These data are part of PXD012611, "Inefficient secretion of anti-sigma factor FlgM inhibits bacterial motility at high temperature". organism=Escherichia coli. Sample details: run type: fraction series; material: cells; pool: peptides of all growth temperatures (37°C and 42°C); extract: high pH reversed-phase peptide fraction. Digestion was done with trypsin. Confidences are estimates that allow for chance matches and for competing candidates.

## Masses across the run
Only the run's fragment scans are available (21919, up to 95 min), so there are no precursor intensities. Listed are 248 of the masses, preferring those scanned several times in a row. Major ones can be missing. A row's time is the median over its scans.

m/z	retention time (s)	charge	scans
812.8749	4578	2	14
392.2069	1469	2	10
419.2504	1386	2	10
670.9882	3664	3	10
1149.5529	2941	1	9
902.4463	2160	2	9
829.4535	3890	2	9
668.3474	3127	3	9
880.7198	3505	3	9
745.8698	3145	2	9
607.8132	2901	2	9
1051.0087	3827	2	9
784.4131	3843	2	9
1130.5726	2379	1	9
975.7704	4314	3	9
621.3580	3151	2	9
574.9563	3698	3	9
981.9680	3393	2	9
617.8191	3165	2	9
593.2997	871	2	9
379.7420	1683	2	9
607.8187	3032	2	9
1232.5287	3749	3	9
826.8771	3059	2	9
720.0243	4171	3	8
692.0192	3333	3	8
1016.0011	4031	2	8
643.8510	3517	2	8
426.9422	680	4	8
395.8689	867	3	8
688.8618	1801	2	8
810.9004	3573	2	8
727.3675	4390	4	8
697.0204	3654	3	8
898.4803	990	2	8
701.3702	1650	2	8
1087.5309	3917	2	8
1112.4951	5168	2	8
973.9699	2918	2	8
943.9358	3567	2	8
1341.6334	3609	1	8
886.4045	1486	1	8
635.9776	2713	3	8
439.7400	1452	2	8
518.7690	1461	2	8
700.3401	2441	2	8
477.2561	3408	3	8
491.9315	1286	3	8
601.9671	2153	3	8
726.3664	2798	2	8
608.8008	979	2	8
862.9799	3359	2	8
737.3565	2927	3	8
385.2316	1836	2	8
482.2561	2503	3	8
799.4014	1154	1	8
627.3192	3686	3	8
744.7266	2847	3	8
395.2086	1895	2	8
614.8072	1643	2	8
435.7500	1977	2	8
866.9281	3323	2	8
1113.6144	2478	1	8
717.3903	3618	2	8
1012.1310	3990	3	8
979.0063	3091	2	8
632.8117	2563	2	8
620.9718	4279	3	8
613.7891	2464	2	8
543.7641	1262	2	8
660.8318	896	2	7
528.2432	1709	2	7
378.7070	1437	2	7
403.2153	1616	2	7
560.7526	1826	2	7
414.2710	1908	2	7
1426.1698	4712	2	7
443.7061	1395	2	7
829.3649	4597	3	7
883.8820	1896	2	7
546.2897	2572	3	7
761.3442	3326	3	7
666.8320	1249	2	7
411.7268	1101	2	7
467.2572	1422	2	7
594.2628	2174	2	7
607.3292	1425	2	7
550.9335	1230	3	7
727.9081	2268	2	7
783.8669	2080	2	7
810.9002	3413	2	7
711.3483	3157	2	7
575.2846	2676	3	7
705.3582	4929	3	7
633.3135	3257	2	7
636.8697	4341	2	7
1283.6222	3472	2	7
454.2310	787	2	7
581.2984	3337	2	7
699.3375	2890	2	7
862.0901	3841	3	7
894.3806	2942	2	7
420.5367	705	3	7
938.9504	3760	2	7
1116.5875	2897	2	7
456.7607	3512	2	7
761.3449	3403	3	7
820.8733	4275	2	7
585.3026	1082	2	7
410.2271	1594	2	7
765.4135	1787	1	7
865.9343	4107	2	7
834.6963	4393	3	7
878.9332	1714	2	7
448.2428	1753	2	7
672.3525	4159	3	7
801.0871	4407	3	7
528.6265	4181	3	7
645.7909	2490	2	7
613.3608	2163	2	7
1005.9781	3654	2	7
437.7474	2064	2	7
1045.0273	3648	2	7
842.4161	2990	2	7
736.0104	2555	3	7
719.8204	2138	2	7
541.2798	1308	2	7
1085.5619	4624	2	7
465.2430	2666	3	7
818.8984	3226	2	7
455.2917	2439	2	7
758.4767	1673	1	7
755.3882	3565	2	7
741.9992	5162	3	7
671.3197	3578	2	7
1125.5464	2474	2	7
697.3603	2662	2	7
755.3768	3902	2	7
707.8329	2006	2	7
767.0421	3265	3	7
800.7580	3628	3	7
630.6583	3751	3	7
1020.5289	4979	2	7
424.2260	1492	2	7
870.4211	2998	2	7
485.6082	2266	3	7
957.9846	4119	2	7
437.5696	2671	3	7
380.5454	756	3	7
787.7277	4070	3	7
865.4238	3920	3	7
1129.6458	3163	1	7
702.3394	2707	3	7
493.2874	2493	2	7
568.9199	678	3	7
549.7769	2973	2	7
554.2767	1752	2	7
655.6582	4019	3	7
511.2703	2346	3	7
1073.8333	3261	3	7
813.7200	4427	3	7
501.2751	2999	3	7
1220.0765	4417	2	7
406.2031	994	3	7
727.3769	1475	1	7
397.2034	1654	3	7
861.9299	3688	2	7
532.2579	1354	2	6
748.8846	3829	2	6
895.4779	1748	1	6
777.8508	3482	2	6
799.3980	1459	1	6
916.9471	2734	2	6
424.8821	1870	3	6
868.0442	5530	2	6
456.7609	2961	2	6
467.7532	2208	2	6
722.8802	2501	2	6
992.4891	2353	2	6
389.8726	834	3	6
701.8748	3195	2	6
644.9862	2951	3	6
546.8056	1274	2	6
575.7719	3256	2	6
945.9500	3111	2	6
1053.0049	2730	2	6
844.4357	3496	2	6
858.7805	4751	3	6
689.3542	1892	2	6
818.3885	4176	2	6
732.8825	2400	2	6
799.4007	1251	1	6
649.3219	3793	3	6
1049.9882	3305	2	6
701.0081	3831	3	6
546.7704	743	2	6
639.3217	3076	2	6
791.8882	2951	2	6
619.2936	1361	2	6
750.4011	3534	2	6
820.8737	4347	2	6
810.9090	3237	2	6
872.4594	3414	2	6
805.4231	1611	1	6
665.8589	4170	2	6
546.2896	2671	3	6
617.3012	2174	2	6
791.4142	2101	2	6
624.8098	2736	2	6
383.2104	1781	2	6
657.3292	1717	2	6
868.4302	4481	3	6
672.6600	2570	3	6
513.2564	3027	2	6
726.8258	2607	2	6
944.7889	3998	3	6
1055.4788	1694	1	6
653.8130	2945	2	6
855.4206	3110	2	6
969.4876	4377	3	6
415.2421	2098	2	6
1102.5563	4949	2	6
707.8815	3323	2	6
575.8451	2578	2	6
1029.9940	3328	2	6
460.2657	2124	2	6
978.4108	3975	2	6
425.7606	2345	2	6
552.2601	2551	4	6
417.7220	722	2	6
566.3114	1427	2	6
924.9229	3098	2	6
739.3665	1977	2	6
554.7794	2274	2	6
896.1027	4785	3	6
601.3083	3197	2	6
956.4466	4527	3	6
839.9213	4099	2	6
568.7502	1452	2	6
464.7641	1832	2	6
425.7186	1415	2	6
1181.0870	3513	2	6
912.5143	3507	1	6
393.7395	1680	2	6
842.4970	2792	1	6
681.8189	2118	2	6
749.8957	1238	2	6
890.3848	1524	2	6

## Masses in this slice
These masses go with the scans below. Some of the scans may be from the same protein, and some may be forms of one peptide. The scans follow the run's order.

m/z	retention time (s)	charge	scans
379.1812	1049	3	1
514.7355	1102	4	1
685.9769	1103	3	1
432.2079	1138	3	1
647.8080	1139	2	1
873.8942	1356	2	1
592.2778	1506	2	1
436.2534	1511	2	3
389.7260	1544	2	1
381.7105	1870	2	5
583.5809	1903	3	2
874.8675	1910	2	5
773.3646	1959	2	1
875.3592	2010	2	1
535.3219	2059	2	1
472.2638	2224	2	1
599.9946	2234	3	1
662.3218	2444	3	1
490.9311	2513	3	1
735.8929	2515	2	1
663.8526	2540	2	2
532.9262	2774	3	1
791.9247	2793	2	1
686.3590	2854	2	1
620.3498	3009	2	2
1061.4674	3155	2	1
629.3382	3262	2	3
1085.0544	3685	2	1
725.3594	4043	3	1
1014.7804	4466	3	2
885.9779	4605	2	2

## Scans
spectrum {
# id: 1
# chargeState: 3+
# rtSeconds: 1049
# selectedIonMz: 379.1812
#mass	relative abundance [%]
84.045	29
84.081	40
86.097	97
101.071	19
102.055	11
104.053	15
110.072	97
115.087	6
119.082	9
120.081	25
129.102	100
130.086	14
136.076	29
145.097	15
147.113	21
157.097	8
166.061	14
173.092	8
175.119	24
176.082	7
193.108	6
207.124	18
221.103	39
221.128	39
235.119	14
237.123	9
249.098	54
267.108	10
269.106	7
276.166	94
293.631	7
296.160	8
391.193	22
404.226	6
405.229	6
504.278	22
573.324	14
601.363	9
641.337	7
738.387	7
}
Best hit: EHMPHIDTR
Match confidence: very strong, 99%
Peak assignments:
m/z 84.045: imm E-H2O
m/z 86.097: imm L/I
m/z 102.055: a1
m/z 104.053: imm M
m/z 110.072: imm H
m/z 175.119: y1
m/z 207.124: int(PH-CO)
m/z 235.119: int(PH)
m/z 249.098: b2-H2O
m/z 267.108: b2
m/z 269.106: int(HM)
m/z 276.166: y2
m/z 391.193: y3
m/z 504.278: y4
m/z 641.337: y5
m/z 738.387: y6

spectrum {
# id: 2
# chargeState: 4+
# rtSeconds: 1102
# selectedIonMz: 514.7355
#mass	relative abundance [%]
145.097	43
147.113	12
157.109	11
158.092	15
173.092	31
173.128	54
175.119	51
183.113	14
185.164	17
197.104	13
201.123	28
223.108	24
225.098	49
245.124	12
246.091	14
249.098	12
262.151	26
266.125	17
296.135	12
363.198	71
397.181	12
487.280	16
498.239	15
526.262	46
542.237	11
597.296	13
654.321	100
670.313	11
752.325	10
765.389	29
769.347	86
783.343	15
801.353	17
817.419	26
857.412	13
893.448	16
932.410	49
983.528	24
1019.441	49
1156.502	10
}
Best hit: VTASHTTAMHSYN[Deamidated]GAYTSR
Match confidence: very strong, 99%
Peak assignments:
m/z 145.097: int(TA-CO)
m/z 157.109: y1-H2O
m/z 158.092: y1-NH3
m/z 173.092: int(TA)
m/z 173.128: a2
m/z 175.119: y1
m/z 183.113: b2-H2O
m/z 197.104: int(SH-CO)
m/z 201.123: b2
m/z 225.098: int(SH)
m/z 245.124: y2-NH3
m/z 262.151: y2
m/z 296.135: int(ASH)
m/z 363.198: y3
m/z 397.181: int(TASH)
m/z 526.262: y4
m/z 597.296: b6
m/z 654.321: y6
m/z 752.325: y7-NH3
m/z 769.347: y7
m/z 932.410: y8
m/z 1019.441: y9
m/z 1156.502: y10

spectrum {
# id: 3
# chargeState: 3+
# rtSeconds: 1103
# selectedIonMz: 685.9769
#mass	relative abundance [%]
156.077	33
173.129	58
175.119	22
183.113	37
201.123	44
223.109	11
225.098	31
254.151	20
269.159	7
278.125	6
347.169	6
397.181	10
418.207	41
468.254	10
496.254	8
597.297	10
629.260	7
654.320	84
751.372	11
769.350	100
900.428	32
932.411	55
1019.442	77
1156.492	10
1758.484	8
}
The same neutral mass as scan 2, at another charge and at about the same time. Shared peaks include that scan's b2, b6, y1, y6, y7, y8, y9 and y10.
Best hit: VTASHTTAMHSYN[Deamidated]GAYTSR
Match confidence: very strong, 99%
Peak assignments:
m/z 173.129: a2
m/z 175.119: y1
m/z 183.113: b2-H2O
m/z 201.123: b2
m/z 225.098: int(SH)
m/z 254.151: b3-H2O
m/z 397.181: int(TASH)
m/z 468.254: a5
m/z 496.254: b5
m/z 597.297: b6
m/z 654.320: y6
m/z 751.372: b8-H2O
m/z 769.350: y7
m/z 900.428: b9
m/z 932.411: y8
m/z 1019.442: y9
m/z 1156.492: y10

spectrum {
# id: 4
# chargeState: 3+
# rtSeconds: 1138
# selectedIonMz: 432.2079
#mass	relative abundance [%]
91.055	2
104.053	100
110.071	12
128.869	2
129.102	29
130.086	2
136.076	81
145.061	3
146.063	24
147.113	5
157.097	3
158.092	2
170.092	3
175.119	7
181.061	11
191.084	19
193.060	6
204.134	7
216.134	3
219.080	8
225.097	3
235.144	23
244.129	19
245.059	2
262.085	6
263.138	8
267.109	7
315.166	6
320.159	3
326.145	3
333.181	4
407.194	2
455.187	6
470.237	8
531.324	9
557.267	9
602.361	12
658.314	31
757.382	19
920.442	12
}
Best hit: MSGVYVTSHEGK
Match confidence: very strong, 99%
Peak assignments:
m/z 104.053: imm M
m/z 110.071: imm H
m/z 129.102: y1-H2O
m/z 130.086: y1-NH3
m/z 136.076: imm Y
m/z 145.061: int(SG)
m/z 147.113: y1
m/z 157.097: int(GV)
m/z 191.084: a2
m/z 204.134: y2
m/z 219.080: b2
m/z 225.097: int(SH)
m/z 235.144: int(VY-CO)
m/z 244.129: int(SGV)
m/z 263.138: int(VY)
m/z 267.109: int(HE)
m/z 315.166: y3-H2O
m/z 320.159: int(GVY)
m/z 326.145: int(TSH)
m/z 407.194: int(SGVY)
m/z 455.187: int(TSHE)
m/z 470.237: y4
m/z 557.267: y5
m/z 658.314: y6
m/z 757.382: y7
m/z 920.442: y8

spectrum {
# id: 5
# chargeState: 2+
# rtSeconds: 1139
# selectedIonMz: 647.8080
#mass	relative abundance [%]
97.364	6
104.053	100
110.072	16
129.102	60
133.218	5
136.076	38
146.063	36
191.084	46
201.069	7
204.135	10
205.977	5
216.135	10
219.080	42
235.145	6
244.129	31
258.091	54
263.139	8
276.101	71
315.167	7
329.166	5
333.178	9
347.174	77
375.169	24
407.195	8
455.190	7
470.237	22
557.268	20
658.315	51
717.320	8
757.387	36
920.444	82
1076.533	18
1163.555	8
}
Same neutral mass as scan 4, in a different charge state and at about the same time. The peaks in common include scan 4's b2, y2, y4, y5, y6, y7 and y8.
Best hit: MSGVYVTSHEGK
Match confidence: very strong, 99%
Peak assignments:
m/z 104.053: imm M
m/z 110.072: imm H
m/z 129.102: y1-H2O
m/z 136.076: imm Y
m/z 191.084: a2
m/z 201.069: b2-H2O
m/z 204.135: y2
m/z 219.080: b2
m/z 235.145: int(VY-CO)
m/z 244.129: int(SGV)
m/z 258.091: b3-H2O
m/z 263.139: int(VY)
m/z 276.101: b3
m/z 315.167: y3-H2O
m/z 333.178: y3
m/z 347.174: a4
m/z 375.169: b4
m/z 407.195: int(SGVY)
m/z 455.190: int(TSHE)
m/z 470.237: y4
m/z 557.268: y5
m/z 658.315: y6
m/z 757.387: y7
m/z 920.444: y8
m/z 1076.533: y10
m/z 1163.555: y11

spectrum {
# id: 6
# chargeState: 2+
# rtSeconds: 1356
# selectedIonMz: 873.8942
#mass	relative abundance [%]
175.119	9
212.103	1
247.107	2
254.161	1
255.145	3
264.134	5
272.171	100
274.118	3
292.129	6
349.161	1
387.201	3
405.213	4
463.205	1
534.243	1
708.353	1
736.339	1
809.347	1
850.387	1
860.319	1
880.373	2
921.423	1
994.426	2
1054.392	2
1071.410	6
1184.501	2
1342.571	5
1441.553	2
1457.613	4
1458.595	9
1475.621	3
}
Best hit: QYLPNHNAGSYDDPR
Match confidence: very strong, 99%
Peak assignments:
m/z 175.119: y1
m/z 212.103: int(PN)
m/z 254.161: y2-H2O
m/z 255.145: y2-NH3
m/z 264.134: a2
m/z 272.171: y2
m/z 274.118: b2-H2O
m/z 292.129: b2
m/z 349.161: int(PNH)
m/z 387.201: y3
m/z 405.213: b3
m/z 463.205: int(PNHN)
m/z 534.243: int(PNHNA)
m/z 736.339: b6-NH3
m/z 809.347: y7
m/z 850.387: b7-NH3
m/z 880.373: y8
m/z 921.423: b8-NH3
m/z 994.426: y9
m/z 1342.571: y12
m/z 1457.613: b13-H2O
m/z 1458.595: b13-NH3
m/z 1475.621: b13

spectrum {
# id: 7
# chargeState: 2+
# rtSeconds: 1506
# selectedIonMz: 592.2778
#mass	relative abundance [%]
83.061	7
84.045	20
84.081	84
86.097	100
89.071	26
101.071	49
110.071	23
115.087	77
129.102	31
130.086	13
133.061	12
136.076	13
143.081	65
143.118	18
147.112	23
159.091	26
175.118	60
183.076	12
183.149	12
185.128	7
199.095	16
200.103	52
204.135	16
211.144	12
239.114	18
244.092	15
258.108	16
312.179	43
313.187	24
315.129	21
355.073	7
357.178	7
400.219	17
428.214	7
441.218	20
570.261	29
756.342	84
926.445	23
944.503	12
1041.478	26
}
Best hit: AADGLWEEHR
Match confidence: very strong, 99%
Peak assignments:
m/z 84.045: imm E-H2O
m/z 86.097: imm L/I
m/z 110.071: imm H
m/z 115.087: a2
m/z 143.081: b2
m/z 159.091: imm W
m/z 175.118: y1
m/z 244.092: int(ADG)
m/z 258.108: b3
m/z 312.179: y2
m/z 315.129: b4
m/z 357.178: int(ADGL)
m/z 400.219: a5
m/z 428.214: b5
m/z 441.218: y3
m/z 570.261: y4
m/z 756.342: y5
m/z 926.445: y7
m/z 1041.478: y8

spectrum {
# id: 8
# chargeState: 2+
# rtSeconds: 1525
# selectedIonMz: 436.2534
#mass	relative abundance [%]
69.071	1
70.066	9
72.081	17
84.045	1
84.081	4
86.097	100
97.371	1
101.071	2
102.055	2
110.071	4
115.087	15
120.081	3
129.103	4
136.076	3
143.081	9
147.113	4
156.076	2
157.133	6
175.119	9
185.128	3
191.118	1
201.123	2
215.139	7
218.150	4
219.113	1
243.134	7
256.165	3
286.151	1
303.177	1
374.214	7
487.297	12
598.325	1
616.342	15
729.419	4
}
Best hit: AAIELAQR
Match confidence: very strong, 99%
Peak assignments:
m/z 84.045: imm E-H2O
m/z 86.097: imm L/I
m/z 101.071: imm Q
m/z 102.055: imm E
m/z 115.087: a2
m/z 143.081: b2
m/z 157.133: int(AI-CO)
m/z 175.119: y1
m/z 185.128: int(AI)
m/z 215.139: int(IE-CO)
m/z 243.134: int(IE)
m/z 256.165: b3
m/z 286.151: y2-NH3
m/z 303.177: y2
m/z 374.214: y3
m/z 487.297: y4
m/z 598.325: y5-H2O
m/z 616.342: y5
m/z 729.419: y6

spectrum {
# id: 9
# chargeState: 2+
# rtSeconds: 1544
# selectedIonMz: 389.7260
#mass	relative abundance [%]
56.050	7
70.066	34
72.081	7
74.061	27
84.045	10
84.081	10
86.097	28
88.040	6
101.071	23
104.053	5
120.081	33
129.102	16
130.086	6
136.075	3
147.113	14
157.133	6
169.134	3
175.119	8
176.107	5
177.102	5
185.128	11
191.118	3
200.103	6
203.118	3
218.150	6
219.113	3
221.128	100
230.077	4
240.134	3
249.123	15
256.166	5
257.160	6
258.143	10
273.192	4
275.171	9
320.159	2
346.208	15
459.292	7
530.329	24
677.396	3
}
Best hit: TFALAQK
Match confidence: very strong, 99%
Peak assignments:
m/z 74.061: a1
m/z 84.045: imm Q-NH3
m/z 84.081: imm K-NH3
m/z 86.097: imm L/I
m/z 101.071: imm Q
m/z 120.081: imm F
m/z 129.102: y1-H2O
m/z 130.086: y1-NH3
m/z 147.113: y1
m/z 157.133: int(AL-CO)
m/z 185.128: int(AL)
m/z 191.118: int(FA-CO)
m/z 200.103: int(AQ)
m/z 219.113: int(FA)
m/z 221.128: a2
m/z 249.123: b2
m/z 256.166: int(ALA)
m/z 257.160: y2-H2O
m/z 258.143: y2-NH3
m/z 275.171: y2
m/z 320.159: b3
m/z 346.208: y3
m/z 459.292: y4
m/z 530.329: y5
m/z 677.396: y6

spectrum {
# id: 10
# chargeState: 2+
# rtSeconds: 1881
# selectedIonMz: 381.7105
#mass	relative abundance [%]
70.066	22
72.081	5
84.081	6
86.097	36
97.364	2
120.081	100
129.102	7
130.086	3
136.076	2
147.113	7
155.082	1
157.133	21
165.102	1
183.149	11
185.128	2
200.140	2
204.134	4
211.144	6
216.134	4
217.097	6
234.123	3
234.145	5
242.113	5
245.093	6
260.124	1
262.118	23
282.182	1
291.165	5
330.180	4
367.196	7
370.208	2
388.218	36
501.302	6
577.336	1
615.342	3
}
Best hit: FNIPGSK
Match confidence: very strong, 99%
Peak assignments:
m/z 70.066: imm P
m/z 84.081: imm K-NH3
m/z 86.097: imm L/I
m/z 120.081: imm F
m/z 129.102: y1-H2O
m/z 130.086: y1-NH3
m/z 147.113: y1
m/z 155.082: int(PG)
m/z 183.149: int(IP-CO)
m/z 211.144: int(IP)
m/z 216.134: y2-H2O
m/z 234.123: a2
m/z 234.145: y2
m/z 242.113: int(PGS)
m/z 245.093: b2-NH3
m/z 262.118: b2
m/z 291.165: y3
m/z 370.208: y4-H2O
m/z 388.218: y4
m/z 501.302: y5
m/z 615.342: y6

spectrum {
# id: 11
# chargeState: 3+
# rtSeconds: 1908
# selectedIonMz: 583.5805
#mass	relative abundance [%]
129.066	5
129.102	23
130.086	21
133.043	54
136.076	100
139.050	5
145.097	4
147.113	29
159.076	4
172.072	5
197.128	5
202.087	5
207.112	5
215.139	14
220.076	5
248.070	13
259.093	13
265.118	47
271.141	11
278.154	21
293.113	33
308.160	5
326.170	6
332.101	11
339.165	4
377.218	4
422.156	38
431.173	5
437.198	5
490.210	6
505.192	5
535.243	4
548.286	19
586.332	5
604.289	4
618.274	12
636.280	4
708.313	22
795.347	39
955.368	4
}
Best hit: YEEITASC[Carbamidomethyl]SC[Carbamidomethyl]GNVMK
Match confidence: very strong, 99%
Peak assignments:
m/z 129.102: y1-H2O
m/z 130.086: y1-NH3
m/z 133.043: imm C(cam)
m/z 136.076: imm Y
m/z 147.113: y1
m/z 159.076: int(AS)
m/z 172.072: int(GN)
m/z 197.128: int(IT-H2O)
m/z 215.139: int(IT)
m/z 220.076: int(SC[Carbamidomethyl]-CO)
m/z 248.070: int(SC[Carbamidomethyl])
m/z 259.093: int(EE)
m/z 265.118: a2
m/z 271.141: int(GNV)
m/z 278.154: y2
m/z 293.113: b2
m/z 332.101: int(C[Carbamidomethyl]GN)
m/z 377.218: y3
m/z 422.156: b3
m/z 431.173: int(C[Carbamidomethyl]GNV)
m/z 535.243: b4
m/z 548.286: y5
m/z 618.274: b5-H2O
m/z 636.280: b5
m/z 708.313: y6
m/z 795.347: y7
m/z 955.368: y8

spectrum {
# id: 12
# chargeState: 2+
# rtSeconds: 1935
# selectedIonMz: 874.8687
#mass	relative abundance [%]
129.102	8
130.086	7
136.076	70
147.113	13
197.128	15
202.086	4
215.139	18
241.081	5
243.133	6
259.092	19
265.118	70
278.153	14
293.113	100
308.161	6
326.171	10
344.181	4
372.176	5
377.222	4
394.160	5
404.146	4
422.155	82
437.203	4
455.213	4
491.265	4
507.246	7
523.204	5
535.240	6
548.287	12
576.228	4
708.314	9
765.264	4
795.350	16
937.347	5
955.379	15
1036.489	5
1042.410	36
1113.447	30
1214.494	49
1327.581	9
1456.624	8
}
The same neutral mass as scan 11, at another charge and at about the same time. Shared peaks include scan 11's b4, y1, y2, y3, y5, y6, y7 and y8.
Best hit: YEEITASC[Carbamidomethyl]SC[Carbamidomethyl]GNVMK
Match confidence: very strong, 99%
Peak assignments:
m/z 129.102: y1-H2O
m/z 130.086: y1-NH3
m/z 136.076: imm Y
m/z 147.113: y1
m/z 197.128: int(IT-H2O)
m/z 215.139: int(IT)
m/z 241.081: int(EE-H2O)
m/z 243.133: int(EI)
m/z 259.092: int(EE)
m/z 265.118: a2
m/z 278.153: y2
m/z 293.113: b2
m/z 326.171: int(EIT-H2O)
m/z 344.181: int(EIT)
m/z 372.176: int(EEI)
m/z 377.222: y3
m/z 394.160: a3
m/z 404.146: b3-H2O
m/z 422.155: b3
m/z 491.265: y4
m/z 507.246: a4
m/z 535.240: b4
m/z 548.287: y5
m/z 708.314: y6
m/z 795.350: y7
m/z 955.379: y8
m/z 1042.410: y9
m/z 1113.447: y10
m/z 1214.494: y11
m/z 1327.581: y12
m/z 1456.624: y13

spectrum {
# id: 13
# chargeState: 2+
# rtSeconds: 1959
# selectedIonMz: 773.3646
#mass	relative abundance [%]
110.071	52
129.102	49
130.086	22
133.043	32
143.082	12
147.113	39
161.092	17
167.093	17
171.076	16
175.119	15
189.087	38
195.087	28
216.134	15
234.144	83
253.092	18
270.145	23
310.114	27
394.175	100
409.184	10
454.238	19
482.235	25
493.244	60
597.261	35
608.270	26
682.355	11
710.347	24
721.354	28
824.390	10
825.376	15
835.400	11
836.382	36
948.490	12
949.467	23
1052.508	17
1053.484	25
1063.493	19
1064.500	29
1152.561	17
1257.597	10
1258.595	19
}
Best hit: STVGHDLN[Deamidated]LDVC[Carbamidomethyl]SK
Match confidence: very strong, 99%
Peak assignments:
m/z 110.071: imm H
m/z 129.102: y1-H2O
m/z 130.086: y1-NH3
m/z 133.043: imm C(cam)
m/z 147.113: y1
m/z 161.092: a2
m/z 167.093: int(GH-CO)
m/z 171.076: b2-H2O
m/z 189.087: b2
m/z 195.087: int(GH)
m/z 216.134: y2-H2O
m/z 234.144: y2
m/z 253.092: int(HD)
m/z 270.145: b3-H2O
m/z 310.114: int(GHD)
m/z 394.175: y3
m/z 409.184: int(VGHD)
m/z 454.238: a5
m/z 482.235: b5
m/z 493.244: y4
m/z 597.261: b6
m/z 608.270: y5
m/z 682.355: a7
m/z 710.347: b7
m/z 721.354: y6
m/z 825.376: b8
m/z 836.382: y7
m/z 949.467: y8
m/z 1053.484: b10
m/z 1064.500: y9
m/z 1152.561: b11

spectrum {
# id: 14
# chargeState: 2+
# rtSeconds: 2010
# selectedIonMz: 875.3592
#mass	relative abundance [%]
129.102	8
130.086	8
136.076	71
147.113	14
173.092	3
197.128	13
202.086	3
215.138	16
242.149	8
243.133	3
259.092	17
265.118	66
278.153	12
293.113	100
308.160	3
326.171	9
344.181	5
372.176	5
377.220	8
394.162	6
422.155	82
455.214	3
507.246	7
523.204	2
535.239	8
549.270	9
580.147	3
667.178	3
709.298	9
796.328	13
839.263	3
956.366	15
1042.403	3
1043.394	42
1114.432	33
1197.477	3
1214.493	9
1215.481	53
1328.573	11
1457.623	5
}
Against scan 12, the neutral mass is about 0.98 Da heavier. Recurring here: scan 12's b2, b3, b4, y1, y2 and y3. Moved by the same mass: that scan's y5 to 549.270, y6 to 709.298, y7 to 796.328, y8 to 956.366, y9 to 1043.394.
Best hit: YEEITASC[Carbamidomethyl]SC[Carbamidomethyl]GN[Deamidated]VMK
Match confidence: very strong, 98%
Peak assignments:
m/z 129.102: y1-H2O
m/z 130.086: y1-NH3
m/z 136.076: imm Y
m/z 147.113: y1
m/z 173.092: int(TA)
m/z 197.128: int(IT-H2O)
m/z 215.138: int(IT)
m/z 243.133: int(EI)
m/z 259.092: int(EE)
m/z 265.118: a2
m/z 278.153: y2
m/z 293.113: b2
m/z 326.171: int(EIT-H2O)
m/z 344.181: int(EIT)
m/z 372.176: int(EEI)
m/z 377.220: y3
m/z 394.162: a3
m/z 422.155: b3
m/z 507.246: a4
m/z 535.239: b4
m/z 549.270: y5
m/z 709.298: y6
m/z 796.328: y7
m/z 956.366: y8
m/z 1043.394: y9
m/z 1114.432: y10
m/z 1197.477: y11-H2O
m/z 1215.481: y11
m/z 1328.573: y12

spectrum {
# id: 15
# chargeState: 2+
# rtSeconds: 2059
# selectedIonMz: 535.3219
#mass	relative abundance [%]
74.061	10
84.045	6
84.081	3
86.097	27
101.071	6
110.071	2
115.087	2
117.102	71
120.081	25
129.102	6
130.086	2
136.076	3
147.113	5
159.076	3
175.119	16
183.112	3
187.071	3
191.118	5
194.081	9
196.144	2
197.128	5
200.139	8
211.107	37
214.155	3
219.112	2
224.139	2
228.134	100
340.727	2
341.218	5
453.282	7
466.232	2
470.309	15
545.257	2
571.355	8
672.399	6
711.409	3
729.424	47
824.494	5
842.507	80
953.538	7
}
Best hit: VQLGTTPVVR
Match confidence: very strong, 99%
Peak assignments:
m/z 74.061: imm T
m/z 84.045: imm Q-NH3
m/z 86.097: imm L/I
m/z 101.071: imm Q
m/z 159.076: int(GT)
m/z 175.119: y1
m/z 197.128: int(PV)
m/z 200.139: a2
m/z 211.107: b2-NH3
m/z 228.134: b2
m/z 341.218: b3
m/z 453.282: y4-NH3
m/z 470.309: y4
m/z 571.355: y5
m/z 672.399: y6
m/z 711.409: y7-H2O
m/z 729.424: y7
m/z 824.494: y8-H2O
m/z 842.507: y8
m/z 953.538: y9-NH3

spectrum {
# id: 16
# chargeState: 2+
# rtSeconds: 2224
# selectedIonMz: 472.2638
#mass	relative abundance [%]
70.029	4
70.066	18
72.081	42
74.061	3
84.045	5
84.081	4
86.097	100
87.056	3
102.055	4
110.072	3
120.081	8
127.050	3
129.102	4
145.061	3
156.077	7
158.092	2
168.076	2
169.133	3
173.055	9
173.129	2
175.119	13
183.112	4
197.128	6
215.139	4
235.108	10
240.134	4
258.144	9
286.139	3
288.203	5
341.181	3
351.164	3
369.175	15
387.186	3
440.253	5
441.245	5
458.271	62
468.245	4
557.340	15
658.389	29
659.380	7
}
Best hit: N[Deamidated]GLTVPVSR
Match confidence: very strong, 99%
Peak assignments:
m/z 70.066: imm P
m/z 72.081: imm V
m/z 74.061: imm T
m/z 86.097: imm L/I
m/z 145.061: a2
m/z 158.092: y1-NH3
m/z 169.133: int(VP-CO)
m/z 173.055: b2
m/z 175.119: y1
m/z 197.128: int(VP)
m/z 215.139: int(LT)
m/z 258.144: a3
m/z 286.139: b3
m/z 369.175: b4-H2O
m/z 387.186: b4
m/z 441.245: y4-NH3
m/z 458.271: y4
m/z 468.245: b5-H2O
m/z 557.340: y5
m/z 658.389: y6

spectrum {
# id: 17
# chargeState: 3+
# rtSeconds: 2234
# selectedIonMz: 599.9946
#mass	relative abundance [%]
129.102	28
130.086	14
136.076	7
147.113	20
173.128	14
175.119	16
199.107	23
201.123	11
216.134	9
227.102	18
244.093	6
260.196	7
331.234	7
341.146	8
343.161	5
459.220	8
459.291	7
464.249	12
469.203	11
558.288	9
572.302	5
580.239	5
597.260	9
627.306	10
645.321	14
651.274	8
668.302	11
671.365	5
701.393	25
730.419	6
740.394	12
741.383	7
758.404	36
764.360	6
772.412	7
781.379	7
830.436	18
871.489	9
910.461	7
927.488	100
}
Best hit: SKQDVSLLPENQQALK
Match confidence: very strong, 99%
Peak assignments:
m/z 129.102: y1-H2O
m/z 130.086: y1-NH3
m/z 147.113: y1
m/z 173.128: int(SL-CO)
m/z 199.107: b2-NH3
m/z 201.123: int(SL)
m/z 216.134: b2
m/z 227.102: int(PE)
m/z 244.093: int(QD)
m/z 260.196: y2
m/z 331.234: y3
m/z 341.146: int(PEN)
m/z 343.161: int(QDV)
m/z 459.220: b4
m/z 459.291: y4
m/z 464.249: y8 2+
m/z 469.203: int(PENQ)
m/z 558.288: b5
m/z 597.260: int(PENQQ)
m/z 627.306: b6-H2O
m/z 645.321: b6
m/z 668.302: int(PENQQA)
m/z 701.393: y6
m/z 740.394: b7-H2O
m/z 741.383: b7-NH3
m/z 758.404: b7
m/z 830.436: y7
m/z 871.489: b8
m/z 910.461: y8-NH3
m/z 927.488: y8

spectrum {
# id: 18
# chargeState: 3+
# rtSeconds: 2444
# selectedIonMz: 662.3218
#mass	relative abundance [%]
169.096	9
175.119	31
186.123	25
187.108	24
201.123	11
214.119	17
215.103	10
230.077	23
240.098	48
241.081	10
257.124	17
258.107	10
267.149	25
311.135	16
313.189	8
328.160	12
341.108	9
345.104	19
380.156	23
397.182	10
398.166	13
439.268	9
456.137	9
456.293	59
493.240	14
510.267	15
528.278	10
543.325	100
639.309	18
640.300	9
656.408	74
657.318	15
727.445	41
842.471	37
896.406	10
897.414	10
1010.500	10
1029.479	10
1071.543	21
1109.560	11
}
Best hit: no confident match

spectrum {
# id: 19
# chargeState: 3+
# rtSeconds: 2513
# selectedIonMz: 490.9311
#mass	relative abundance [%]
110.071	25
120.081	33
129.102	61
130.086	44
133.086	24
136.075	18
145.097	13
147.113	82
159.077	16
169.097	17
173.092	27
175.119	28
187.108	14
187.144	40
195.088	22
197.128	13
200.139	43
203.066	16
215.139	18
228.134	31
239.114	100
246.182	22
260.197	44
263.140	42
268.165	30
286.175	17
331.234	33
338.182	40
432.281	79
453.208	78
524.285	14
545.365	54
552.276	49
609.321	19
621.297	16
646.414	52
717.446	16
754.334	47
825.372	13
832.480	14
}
Best hit: THVDVSDATLTALK
Match confidence: very strong, 99%
Peak assignments:
m/z 110.071: imm H
m/z 129.102: y1-H2O
m/z 130.086: y1-NH3
m/z 145.097: int(AT-CO)
m/z 147.113: y1
m/z 169.097: int(VS-H2O)
m/z 173.092: int(AT)
m/z 187.108: int(VS)
m/z 187.144: int(TL-CO)
m/z 197.128: int(TL-H2O)
m/z 203.066: int(SD)
m/z 215.139: int(TL)
m/z 239.114: b2
m/z 260.197: y2
m/z 268.165: int(ATL-H2O)
m/z 286.175: int(ATL)
m/z 331.234: y3
m/z 338.182: b3
m/z 432.281: y4
m/z 453.208: b4
m/z 524.285: a5
m/z 545.365: y5
m/z 552.276: b5
m/z 621.297: b6-H2O
m/z 646.414: y6
m/z 717.446: y7
m/z 754.334: b7
m/z 825.372: b8
m/z 832.480: y8

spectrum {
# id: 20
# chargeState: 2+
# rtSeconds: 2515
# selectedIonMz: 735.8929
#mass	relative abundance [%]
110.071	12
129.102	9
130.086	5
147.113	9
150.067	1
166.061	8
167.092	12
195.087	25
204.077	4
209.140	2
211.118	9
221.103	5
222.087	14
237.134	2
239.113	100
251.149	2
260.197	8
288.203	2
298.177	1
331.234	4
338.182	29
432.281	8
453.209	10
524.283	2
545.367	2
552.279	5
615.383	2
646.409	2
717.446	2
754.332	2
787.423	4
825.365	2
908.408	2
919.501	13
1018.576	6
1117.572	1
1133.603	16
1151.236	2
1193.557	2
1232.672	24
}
Same neutral mass as scan 19, at another charge and at about the same time. The peaks in common include scan 19's b8, y1, y2, y3, y4, y5, y6 and y7.
Best hit: THVDVSDATLTALK
Match confidence: very strong, 99%
Peak assignments:
m/z 110.071: imm H
m/z 129.102: y1-H2O
m/z 130.086: y1-NH3
m/z 147.113: y1
m/z 209.140: int(HV-CO)
m/z 211.118: a2
m/z 221.103: b2-H2O
m/z 237.134: int(HV)
m/z 239.113: b2
m/z 260.197: y2
m/z 331.234: y3
m/z 338.182: b3
m/z 432.281: y4
m/z 453.209: b4
m/z 524.283: a5
m/z 545.367: y5
m/z 552.279: b5
m/z 646.409: y6
m/z 717.446: y7
m/z 754.332: b7
m/z 825.365: b8
m/z 908.408: b9-H2O
m/z 919.501: y9
m/z 1018.576: y10
m/z 1133.603: y11
m/z 1232.672: y12

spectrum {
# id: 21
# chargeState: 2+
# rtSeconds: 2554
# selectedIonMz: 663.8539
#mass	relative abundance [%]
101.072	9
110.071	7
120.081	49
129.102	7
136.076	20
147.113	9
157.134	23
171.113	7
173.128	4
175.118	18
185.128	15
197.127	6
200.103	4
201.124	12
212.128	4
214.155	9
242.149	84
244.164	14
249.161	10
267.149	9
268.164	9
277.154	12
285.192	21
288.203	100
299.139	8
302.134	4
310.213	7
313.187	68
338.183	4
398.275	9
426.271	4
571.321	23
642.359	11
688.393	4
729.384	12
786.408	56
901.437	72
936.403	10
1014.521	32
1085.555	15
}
Best hit: AGIAIN[Deamidated]GSAPADIR
Match confidence: very strong, 99%
Peak assignments:
m/z 101.072: a2
m/z 157.134: int(IA-CO)
m/z 171.113: int(GI)
m/z 175.118: y1
m/z 185.128: int(IA)
m/z 214.155: a3
m/z 242.149: b3
m/z 285.192: a4
m/z 288.203: y2
m/z 313.187: b4
m/z 398.275: a5
m/z 426.271: b5
m/z 571.321: y5
m/z 642.359: y6
m/z 729.384: y7
m/z 786.408: y8
m/z 901.437: y9
m/z 1014.521: y10
m/z 1085.555: y11

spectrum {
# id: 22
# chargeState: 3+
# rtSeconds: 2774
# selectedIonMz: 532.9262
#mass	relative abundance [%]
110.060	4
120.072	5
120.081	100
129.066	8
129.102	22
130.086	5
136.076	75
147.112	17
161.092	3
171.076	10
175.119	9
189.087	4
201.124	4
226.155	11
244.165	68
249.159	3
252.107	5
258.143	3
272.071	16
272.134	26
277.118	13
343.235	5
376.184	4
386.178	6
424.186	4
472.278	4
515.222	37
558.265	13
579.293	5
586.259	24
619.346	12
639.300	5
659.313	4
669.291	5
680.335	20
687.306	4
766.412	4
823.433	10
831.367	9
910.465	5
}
Best hit: RN[Deamidated]GGEATSGFFEVPK
Match confidence: very strong, 99%
Peak assignments:
m/z 120.081: imm F
m/z 129.102: y1-H2O
m/z 130.086: y1-NH3
m/z 147.112: y1
m/z 161.092: int(TS-CO)
m/z 171.076: int(TS-H2O)
m/z 189.087: int(TS)
m/z 226.155: y2-H2O
m/z 244.165: y2
m/z 272.134: b2
m/z 277.118: int(FE)
m/z 343.235: y3
m/z 376.184: int(FEV)
m/z 386.178: b4
m/z 424.186: int(FFE)
m/z 472.278: y4
m/z 515.222: b5
m/z 558.265: a6
m/z 586.259: b6
m/z 619.346: y5
m/z 659.313: a7
m/z 669.291: b7-H2O
m/z 687.306: b7
m/z 766.412: y6
m/z 823.433: y7
m/z 831.367: b9
m/z 910.465: y8

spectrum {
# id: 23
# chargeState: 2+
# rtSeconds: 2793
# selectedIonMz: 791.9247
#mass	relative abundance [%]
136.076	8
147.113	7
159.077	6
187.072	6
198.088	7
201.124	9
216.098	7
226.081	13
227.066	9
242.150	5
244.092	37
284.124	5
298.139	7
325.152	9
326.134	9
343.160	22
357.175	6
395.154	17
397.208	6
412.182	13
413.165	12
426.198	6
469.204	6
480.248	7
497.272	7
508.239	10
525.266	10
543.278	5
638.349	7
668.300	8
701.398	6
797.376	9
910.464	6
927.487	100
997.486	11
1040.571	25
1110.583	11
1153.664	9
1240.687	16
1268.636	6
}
Compared with scan 17, the neutral mass is about 215.13 Da lighter. Recurring here: that scan's y1, y6 and y8. Shifted by that mass: scan 17's b4 to 244.092 (b2 here), b5 to 343.160 (b3 here), b7 to 543.278 (b5 here).
Best hit: QDVSLLPENQQALK
Match confidence: very strong, 99%
Peak assignments:
m/z 147.113: y1
m/z 201.124: int(SL)
m/z 216.098: a2
m/z 226.081: b2-H2O
m/z 227.066: b2-NH3
m/z 244.092: b2
m/z 325.152: b3-H2O
m/z 326.134: b3-NH3
m/z 343.160: b3
m/z 412.182: b4-H2O
m/z 413.165: b4-NH3
m/z 469.204: int(PENQ)
m/z 525.266: b5-H2O
m/z 543.278: b5
m/z 638.349: b6-H2O
m/z 668.300: int(PENQQA)
m/z 701.398: y6
m/z 910.464: y8-NH3
m/z 927.487: y8
m/z 1040.571: y9
m/z 1153.664: y10
m/z 1240.687: y11

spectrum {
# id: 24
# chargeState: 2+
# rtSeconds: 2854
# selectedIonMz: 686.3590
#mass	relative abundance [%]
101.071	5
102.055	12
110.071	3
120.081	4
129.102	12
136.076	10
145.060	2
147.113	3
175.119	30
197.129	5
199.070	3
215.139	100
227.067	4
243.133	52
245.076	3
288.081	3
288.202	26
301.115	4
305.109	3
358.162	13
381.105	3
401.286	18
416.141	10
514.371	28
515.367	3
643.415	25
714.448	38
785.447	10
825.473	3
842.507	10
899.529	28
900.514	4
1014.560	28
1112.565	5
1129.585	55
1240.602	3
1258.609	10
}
Best hit: LEDN[Deamidated]GQAELILR
Match confidence: very strong, 98%
Peak assignments:
m/z 101.071: imm Q
m/z 102.055: imm E
m/z 175.119: y1
m/z 215.139: a2
m/z 227.067: int(ED-H2O)
m/z 243.133: b2
m/z 245.076: int(ED)
m/z 288.081: int(DN[Deamidated]G)
m/z 288.202: y2
m/z 301.115: int(N[Deamidated]GQ)
m/z 358.162: b3
m/z 401.286: y3
m/z 416.141: int(DN[Deamidated]GQ)
m/z 514.371: y4
m/z 643.415: y5
m/z 714.448: y6
m/z 825.473: y7-NH3
m/z 842.507: y7
m/z 899.529: y8
m/z 1014.560: y9
m/z 1112.565: y10-NH3
m/z 1129.585: y10
m/z 1240.602: y11-H2O
m/z 1258.609: y11

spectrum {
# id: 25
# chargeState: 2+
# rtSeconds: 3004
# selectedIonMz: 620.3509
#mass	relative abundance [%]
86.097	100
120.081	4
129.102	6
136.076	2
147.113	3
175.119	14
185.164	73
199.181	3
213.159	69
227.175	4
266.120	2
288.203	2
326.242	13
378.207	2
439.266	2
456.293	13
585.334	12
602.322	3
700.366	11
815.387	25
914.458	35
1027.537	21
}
Best hit: VLIVDDEPLAR
Match confidence: very strong, 99%
Peak assignments:
m/z 86.097: imm L/I
m/z 175.119: y1
m/z 185.164: a2
m/z 199.181: int(LI-CO)
m/z 213.159: b2
m/z 227.175: int(LI)
m/z 326.242: b3
m/z 439.266: y4-NH3
m/z 456.293: y4
m/z 585.334: y5
m/z 700.366: y6
m/z 815.387: y7
m/z 914.458: y8
m/z 1027.537: y9

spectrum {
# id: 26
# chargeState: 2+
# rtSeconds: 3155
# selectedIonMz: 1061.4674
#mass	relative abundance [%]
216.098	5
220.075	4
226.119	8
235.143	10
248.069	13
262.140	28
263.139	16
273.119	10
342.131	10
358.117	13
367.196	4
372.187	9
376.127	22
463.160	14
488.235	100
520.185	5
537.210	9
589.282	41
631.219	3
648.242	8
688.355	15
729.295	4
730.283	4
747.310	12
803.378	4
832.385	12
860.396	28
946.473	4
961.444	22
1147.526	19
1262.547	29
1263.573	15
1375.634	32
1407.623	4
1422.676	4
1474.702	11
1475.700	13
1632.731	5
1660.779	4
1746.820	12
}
Best hit: C[Carbamidomethyl]SQSGQVLDWTGDVTPEDK
Match confidence: strong, 90%
Peak assignments:
m/z 216.098: int(SQ)
m/z 220.075: a2
m/z 248.069: b2
m/z 262.140: y2
m/z 273.119: int(QSG)
m/z 342.131: int(PED)
m/z 358.117: b3-H2O
m/z 372.187: int(SGQV)
m/z 376.127: b3
m/z 463.160: b4
m/z 488.235: y4
m/z 520.185: b5
m/z 589.282: y5
m/z 631.219: b6-NH3
m/z 648.242: b6
m/z 688.355: y6
m/z 729.295: b7-H2O
m/z 730.283: b7-NH3
m/z 747.310: b7
m/z 803.378: y7
m/z 860.396: b8
m/z 961.444: y9
m/z 1147.526: y10
m/z 1262.547: b11
m/z 1375.634: y12
m/z 1474.702: y13
m/z 1475.700: y13 isotope
m/z 1746.820: y16

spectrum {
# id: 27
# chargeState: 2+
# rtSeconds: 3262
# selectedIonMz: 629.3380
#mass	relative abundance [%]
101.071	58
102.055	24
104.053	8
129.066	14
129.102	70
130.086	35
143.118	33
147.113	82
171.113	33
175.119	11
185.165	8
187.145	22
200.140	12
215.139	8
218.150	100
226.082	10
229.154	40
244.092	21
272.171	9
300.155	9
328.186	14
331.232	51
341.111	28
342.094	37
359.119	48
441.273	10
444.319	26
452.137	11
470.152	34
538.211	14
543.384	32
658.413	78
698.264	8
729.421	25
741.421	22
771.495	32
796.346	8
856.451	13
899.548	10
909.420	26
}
Best hit: not identified

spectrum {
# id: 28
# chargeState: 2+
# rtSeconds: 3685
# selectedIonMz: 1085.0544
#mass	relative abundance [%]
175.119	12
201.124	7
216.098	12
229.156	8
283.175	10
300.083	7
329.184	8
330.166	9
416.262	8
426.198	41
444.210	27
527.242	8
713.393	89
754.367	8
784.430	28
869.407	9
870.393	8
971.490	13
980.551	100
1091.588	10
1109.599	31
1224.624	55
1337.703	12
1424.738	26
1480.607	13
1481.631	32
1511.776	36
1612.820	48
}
Best hit: GGTIDITSSIDEPVAPAEGIAR
Match confidence: very strong, 99%
Peak assignments:
m/z 175.119: y1
m/z 201.124: int(SI)
m/z 216.098: b3
m/z 329.184: b4
m/z 330.166: int(TID)
m/z 416.262: y4
m/z 426.198: b5-H2O
m/z 444.210: b5
m/z 713.393: y7
m/z 784.430: y8
m/z 980.551: y10
m/z 1091.588: y11-H2O
m/z 1109.599: y11
m/z 1224.624: y12
m/z 1337.703: y13
m/z 1424.738: y14
m/z 1511.776: y15
m/z 1612.820: y16

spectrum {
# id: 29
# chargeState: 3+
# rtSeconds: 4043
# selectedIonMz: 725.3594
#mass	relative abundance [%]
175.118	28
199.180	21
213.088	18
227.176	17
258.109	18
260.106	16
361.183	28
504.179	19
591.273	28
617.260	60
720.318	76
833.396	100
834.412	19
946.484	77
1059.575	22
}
Best hit: MQDEILQEQILIETEGER
Match confidence: very strong, 99%
Peak assignments:
m/z 175.118: y1
m/z 199.180: int(IL-CO)
m/z 227.176: int(IL)
m/z 258.109: int(QE)
m/z 260.106: b2
m/z 361.183: y3
m/z 504.179: b4
m/z 591.273: y5
m/z 617.260: b5
m/z 720.318: y6
m/z 833.396: y7
m/z 946.484: y8
m/z 1059.575: y9

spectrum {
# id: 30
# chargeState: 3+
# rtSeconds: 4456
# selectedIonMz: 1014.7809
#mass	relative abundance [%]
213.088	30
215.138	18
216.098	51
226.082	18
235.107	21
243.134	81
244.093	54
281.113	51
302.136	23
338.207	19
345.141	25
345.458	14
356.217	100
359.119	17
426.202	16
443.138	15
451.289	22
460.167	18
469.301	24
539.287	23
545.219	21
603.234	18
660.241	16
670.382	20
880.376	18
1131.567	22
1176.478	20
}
Best hit: no confident match

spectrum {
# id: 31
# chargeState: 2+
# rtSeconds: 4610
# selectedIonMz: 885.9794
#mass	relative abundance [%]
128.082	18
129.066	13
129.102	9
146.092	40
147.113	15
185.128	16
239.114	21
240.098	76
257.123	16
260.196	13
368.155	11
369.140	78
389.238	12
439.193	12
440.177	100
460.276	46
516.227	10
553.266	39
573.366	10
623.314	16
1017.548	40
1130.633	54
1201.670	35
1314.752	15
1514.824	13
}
Best hit: QQEALALSDELIAELK
Match confidence: very strong, 99%
Peak assignments:
m/z 129.102: y1-H2O
m/z 147.113: y1
m/z 185.128: int(AL)
m/z 239.114: b2-H2O
m/z 240.098: b2-NH3
m/z 257.123: b2
m/z 260.196: y2
m/z 368.155: b3-H2O
m/z 369.140: b3-NH3
m/z 389.238: y3
m/z 439.193: b4-H2O
m/z 440.177: b4-NH3
m/z 460.276: y4
m/z 553.266: b5-NH3
m/z 573.366: y5
m/z 623.314: b6-H2O
m/z 1017.548: y9
m/z 1130.633: y10
m/z 1201.670: y11
m/z 1314.752: y12
m/z 1514.824: y14

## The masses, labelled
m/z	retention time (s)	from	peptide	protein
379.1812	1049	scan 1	EHMPHIDTR	trkA
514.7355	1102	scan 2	VTASHTTAMHSYN[Deamidated]GAYTSR	codA
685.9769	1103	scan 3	VTASHTTAMHSYN[Deamidated]GAYTSR	codA
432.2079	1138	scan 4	MSGVYVTSHEGK	btsR
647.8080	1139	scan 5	MSGVYVTSHEGK	btsR
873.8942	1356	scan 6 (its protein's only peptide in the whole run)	QYLPNHNAGSYDDPR	speE (rests on one peptide)
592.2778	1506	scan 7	AADGLWEEHR	cobB
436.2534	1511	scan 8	AAIELAQR	darP
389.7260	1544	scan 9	TFALAQK	codA
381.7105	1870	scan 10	FNIPGSK	rpmE
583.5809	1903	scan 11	YEEITASC[Carbamidomethyl]SC[Carbamidomethyl]GNVMK	rpmE
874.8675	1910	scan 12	YEEITASC[Carbamidomethyl]SC[Carbamidomethyl]GNVMK	rpmE
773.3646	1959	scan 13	STVGHDLN[Deamidated]LDVC[Carbamidomethyl]SK	rpmE
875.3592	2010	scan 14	YEEITASC[Carbamidomethyl]SC[Carbamidomethyl]GN[Deamidated]VMK	rpmE
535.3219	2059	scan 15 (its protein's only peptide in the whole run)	VQLGTTPVVR	yehZ (rests on one peptide)
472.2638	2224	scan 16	N[Deamidated]GLTVPVSR	btsR
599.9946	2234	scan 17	SKQDVSLLPENQQALK	btsR
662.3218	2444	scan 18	not assigned	-
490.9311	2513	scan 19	THVDVSDATLTALK	codA
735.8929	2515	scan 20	THVDVSDATLTALK	codA
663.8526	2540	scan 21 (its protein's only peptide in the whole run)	AGIAIN[Deamidated]GSAPADIR	cfa (rests on one peptide)
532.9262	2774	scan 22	RN[Deamidated]GGEATSGFFEVPK	lepB
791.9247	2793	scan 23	QDVSLLPENQQALK	btsR
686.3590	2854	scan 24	LEDN[Deamidated]GQAELILR	btsR
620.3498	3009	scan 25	VLIVDDEPLAR	btsR
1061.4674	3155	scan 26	C[Carbamidomethyl]SQSGQVLDWTGDVTPEDK	cobB
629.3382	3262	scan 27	not assigned	-
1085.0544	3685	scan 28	GGTIDITSSIDEPVAPAEGIAR	iadA
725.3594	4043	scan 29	MQDEILQEQILIETEGER	ycbZ
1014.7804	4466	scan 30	not assigned	-
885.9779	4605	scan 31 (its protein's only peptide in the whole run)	QQEALALSDELIAELK	azoR (rests on one peptide)

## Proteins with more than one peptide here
- Scans 2, 3, 9, 19 and 20: 3 peptides of Cytosine deaminase (codA, P25524). These scans cover residues 122-135, 201-207 and 243-261 of its 427 residues.
- Scans 4, 5, 16, 17, 23, 24 and 25: 6 peptides of Transcriptional regulatory protein BtsR (btsR, P0DUE6). These scans cover residues 4-14, 120-135, 160-171 and 207-227 of its 239 residues.
- Scans 7 and 26: 2 peptides of NAD-dependent protein deacylase (cobB, Q8X8E0). These scans cover residues 62-71 and 155-173 of its 273 residues.
- Scans 10, 11, 12, 13 and 14: 3 peptides of Large ribosomal subunit protein bL31 (rpmE, P0A7N0). These scans cover residues 9-23, 26-39 and 64-70 of its 70 residues.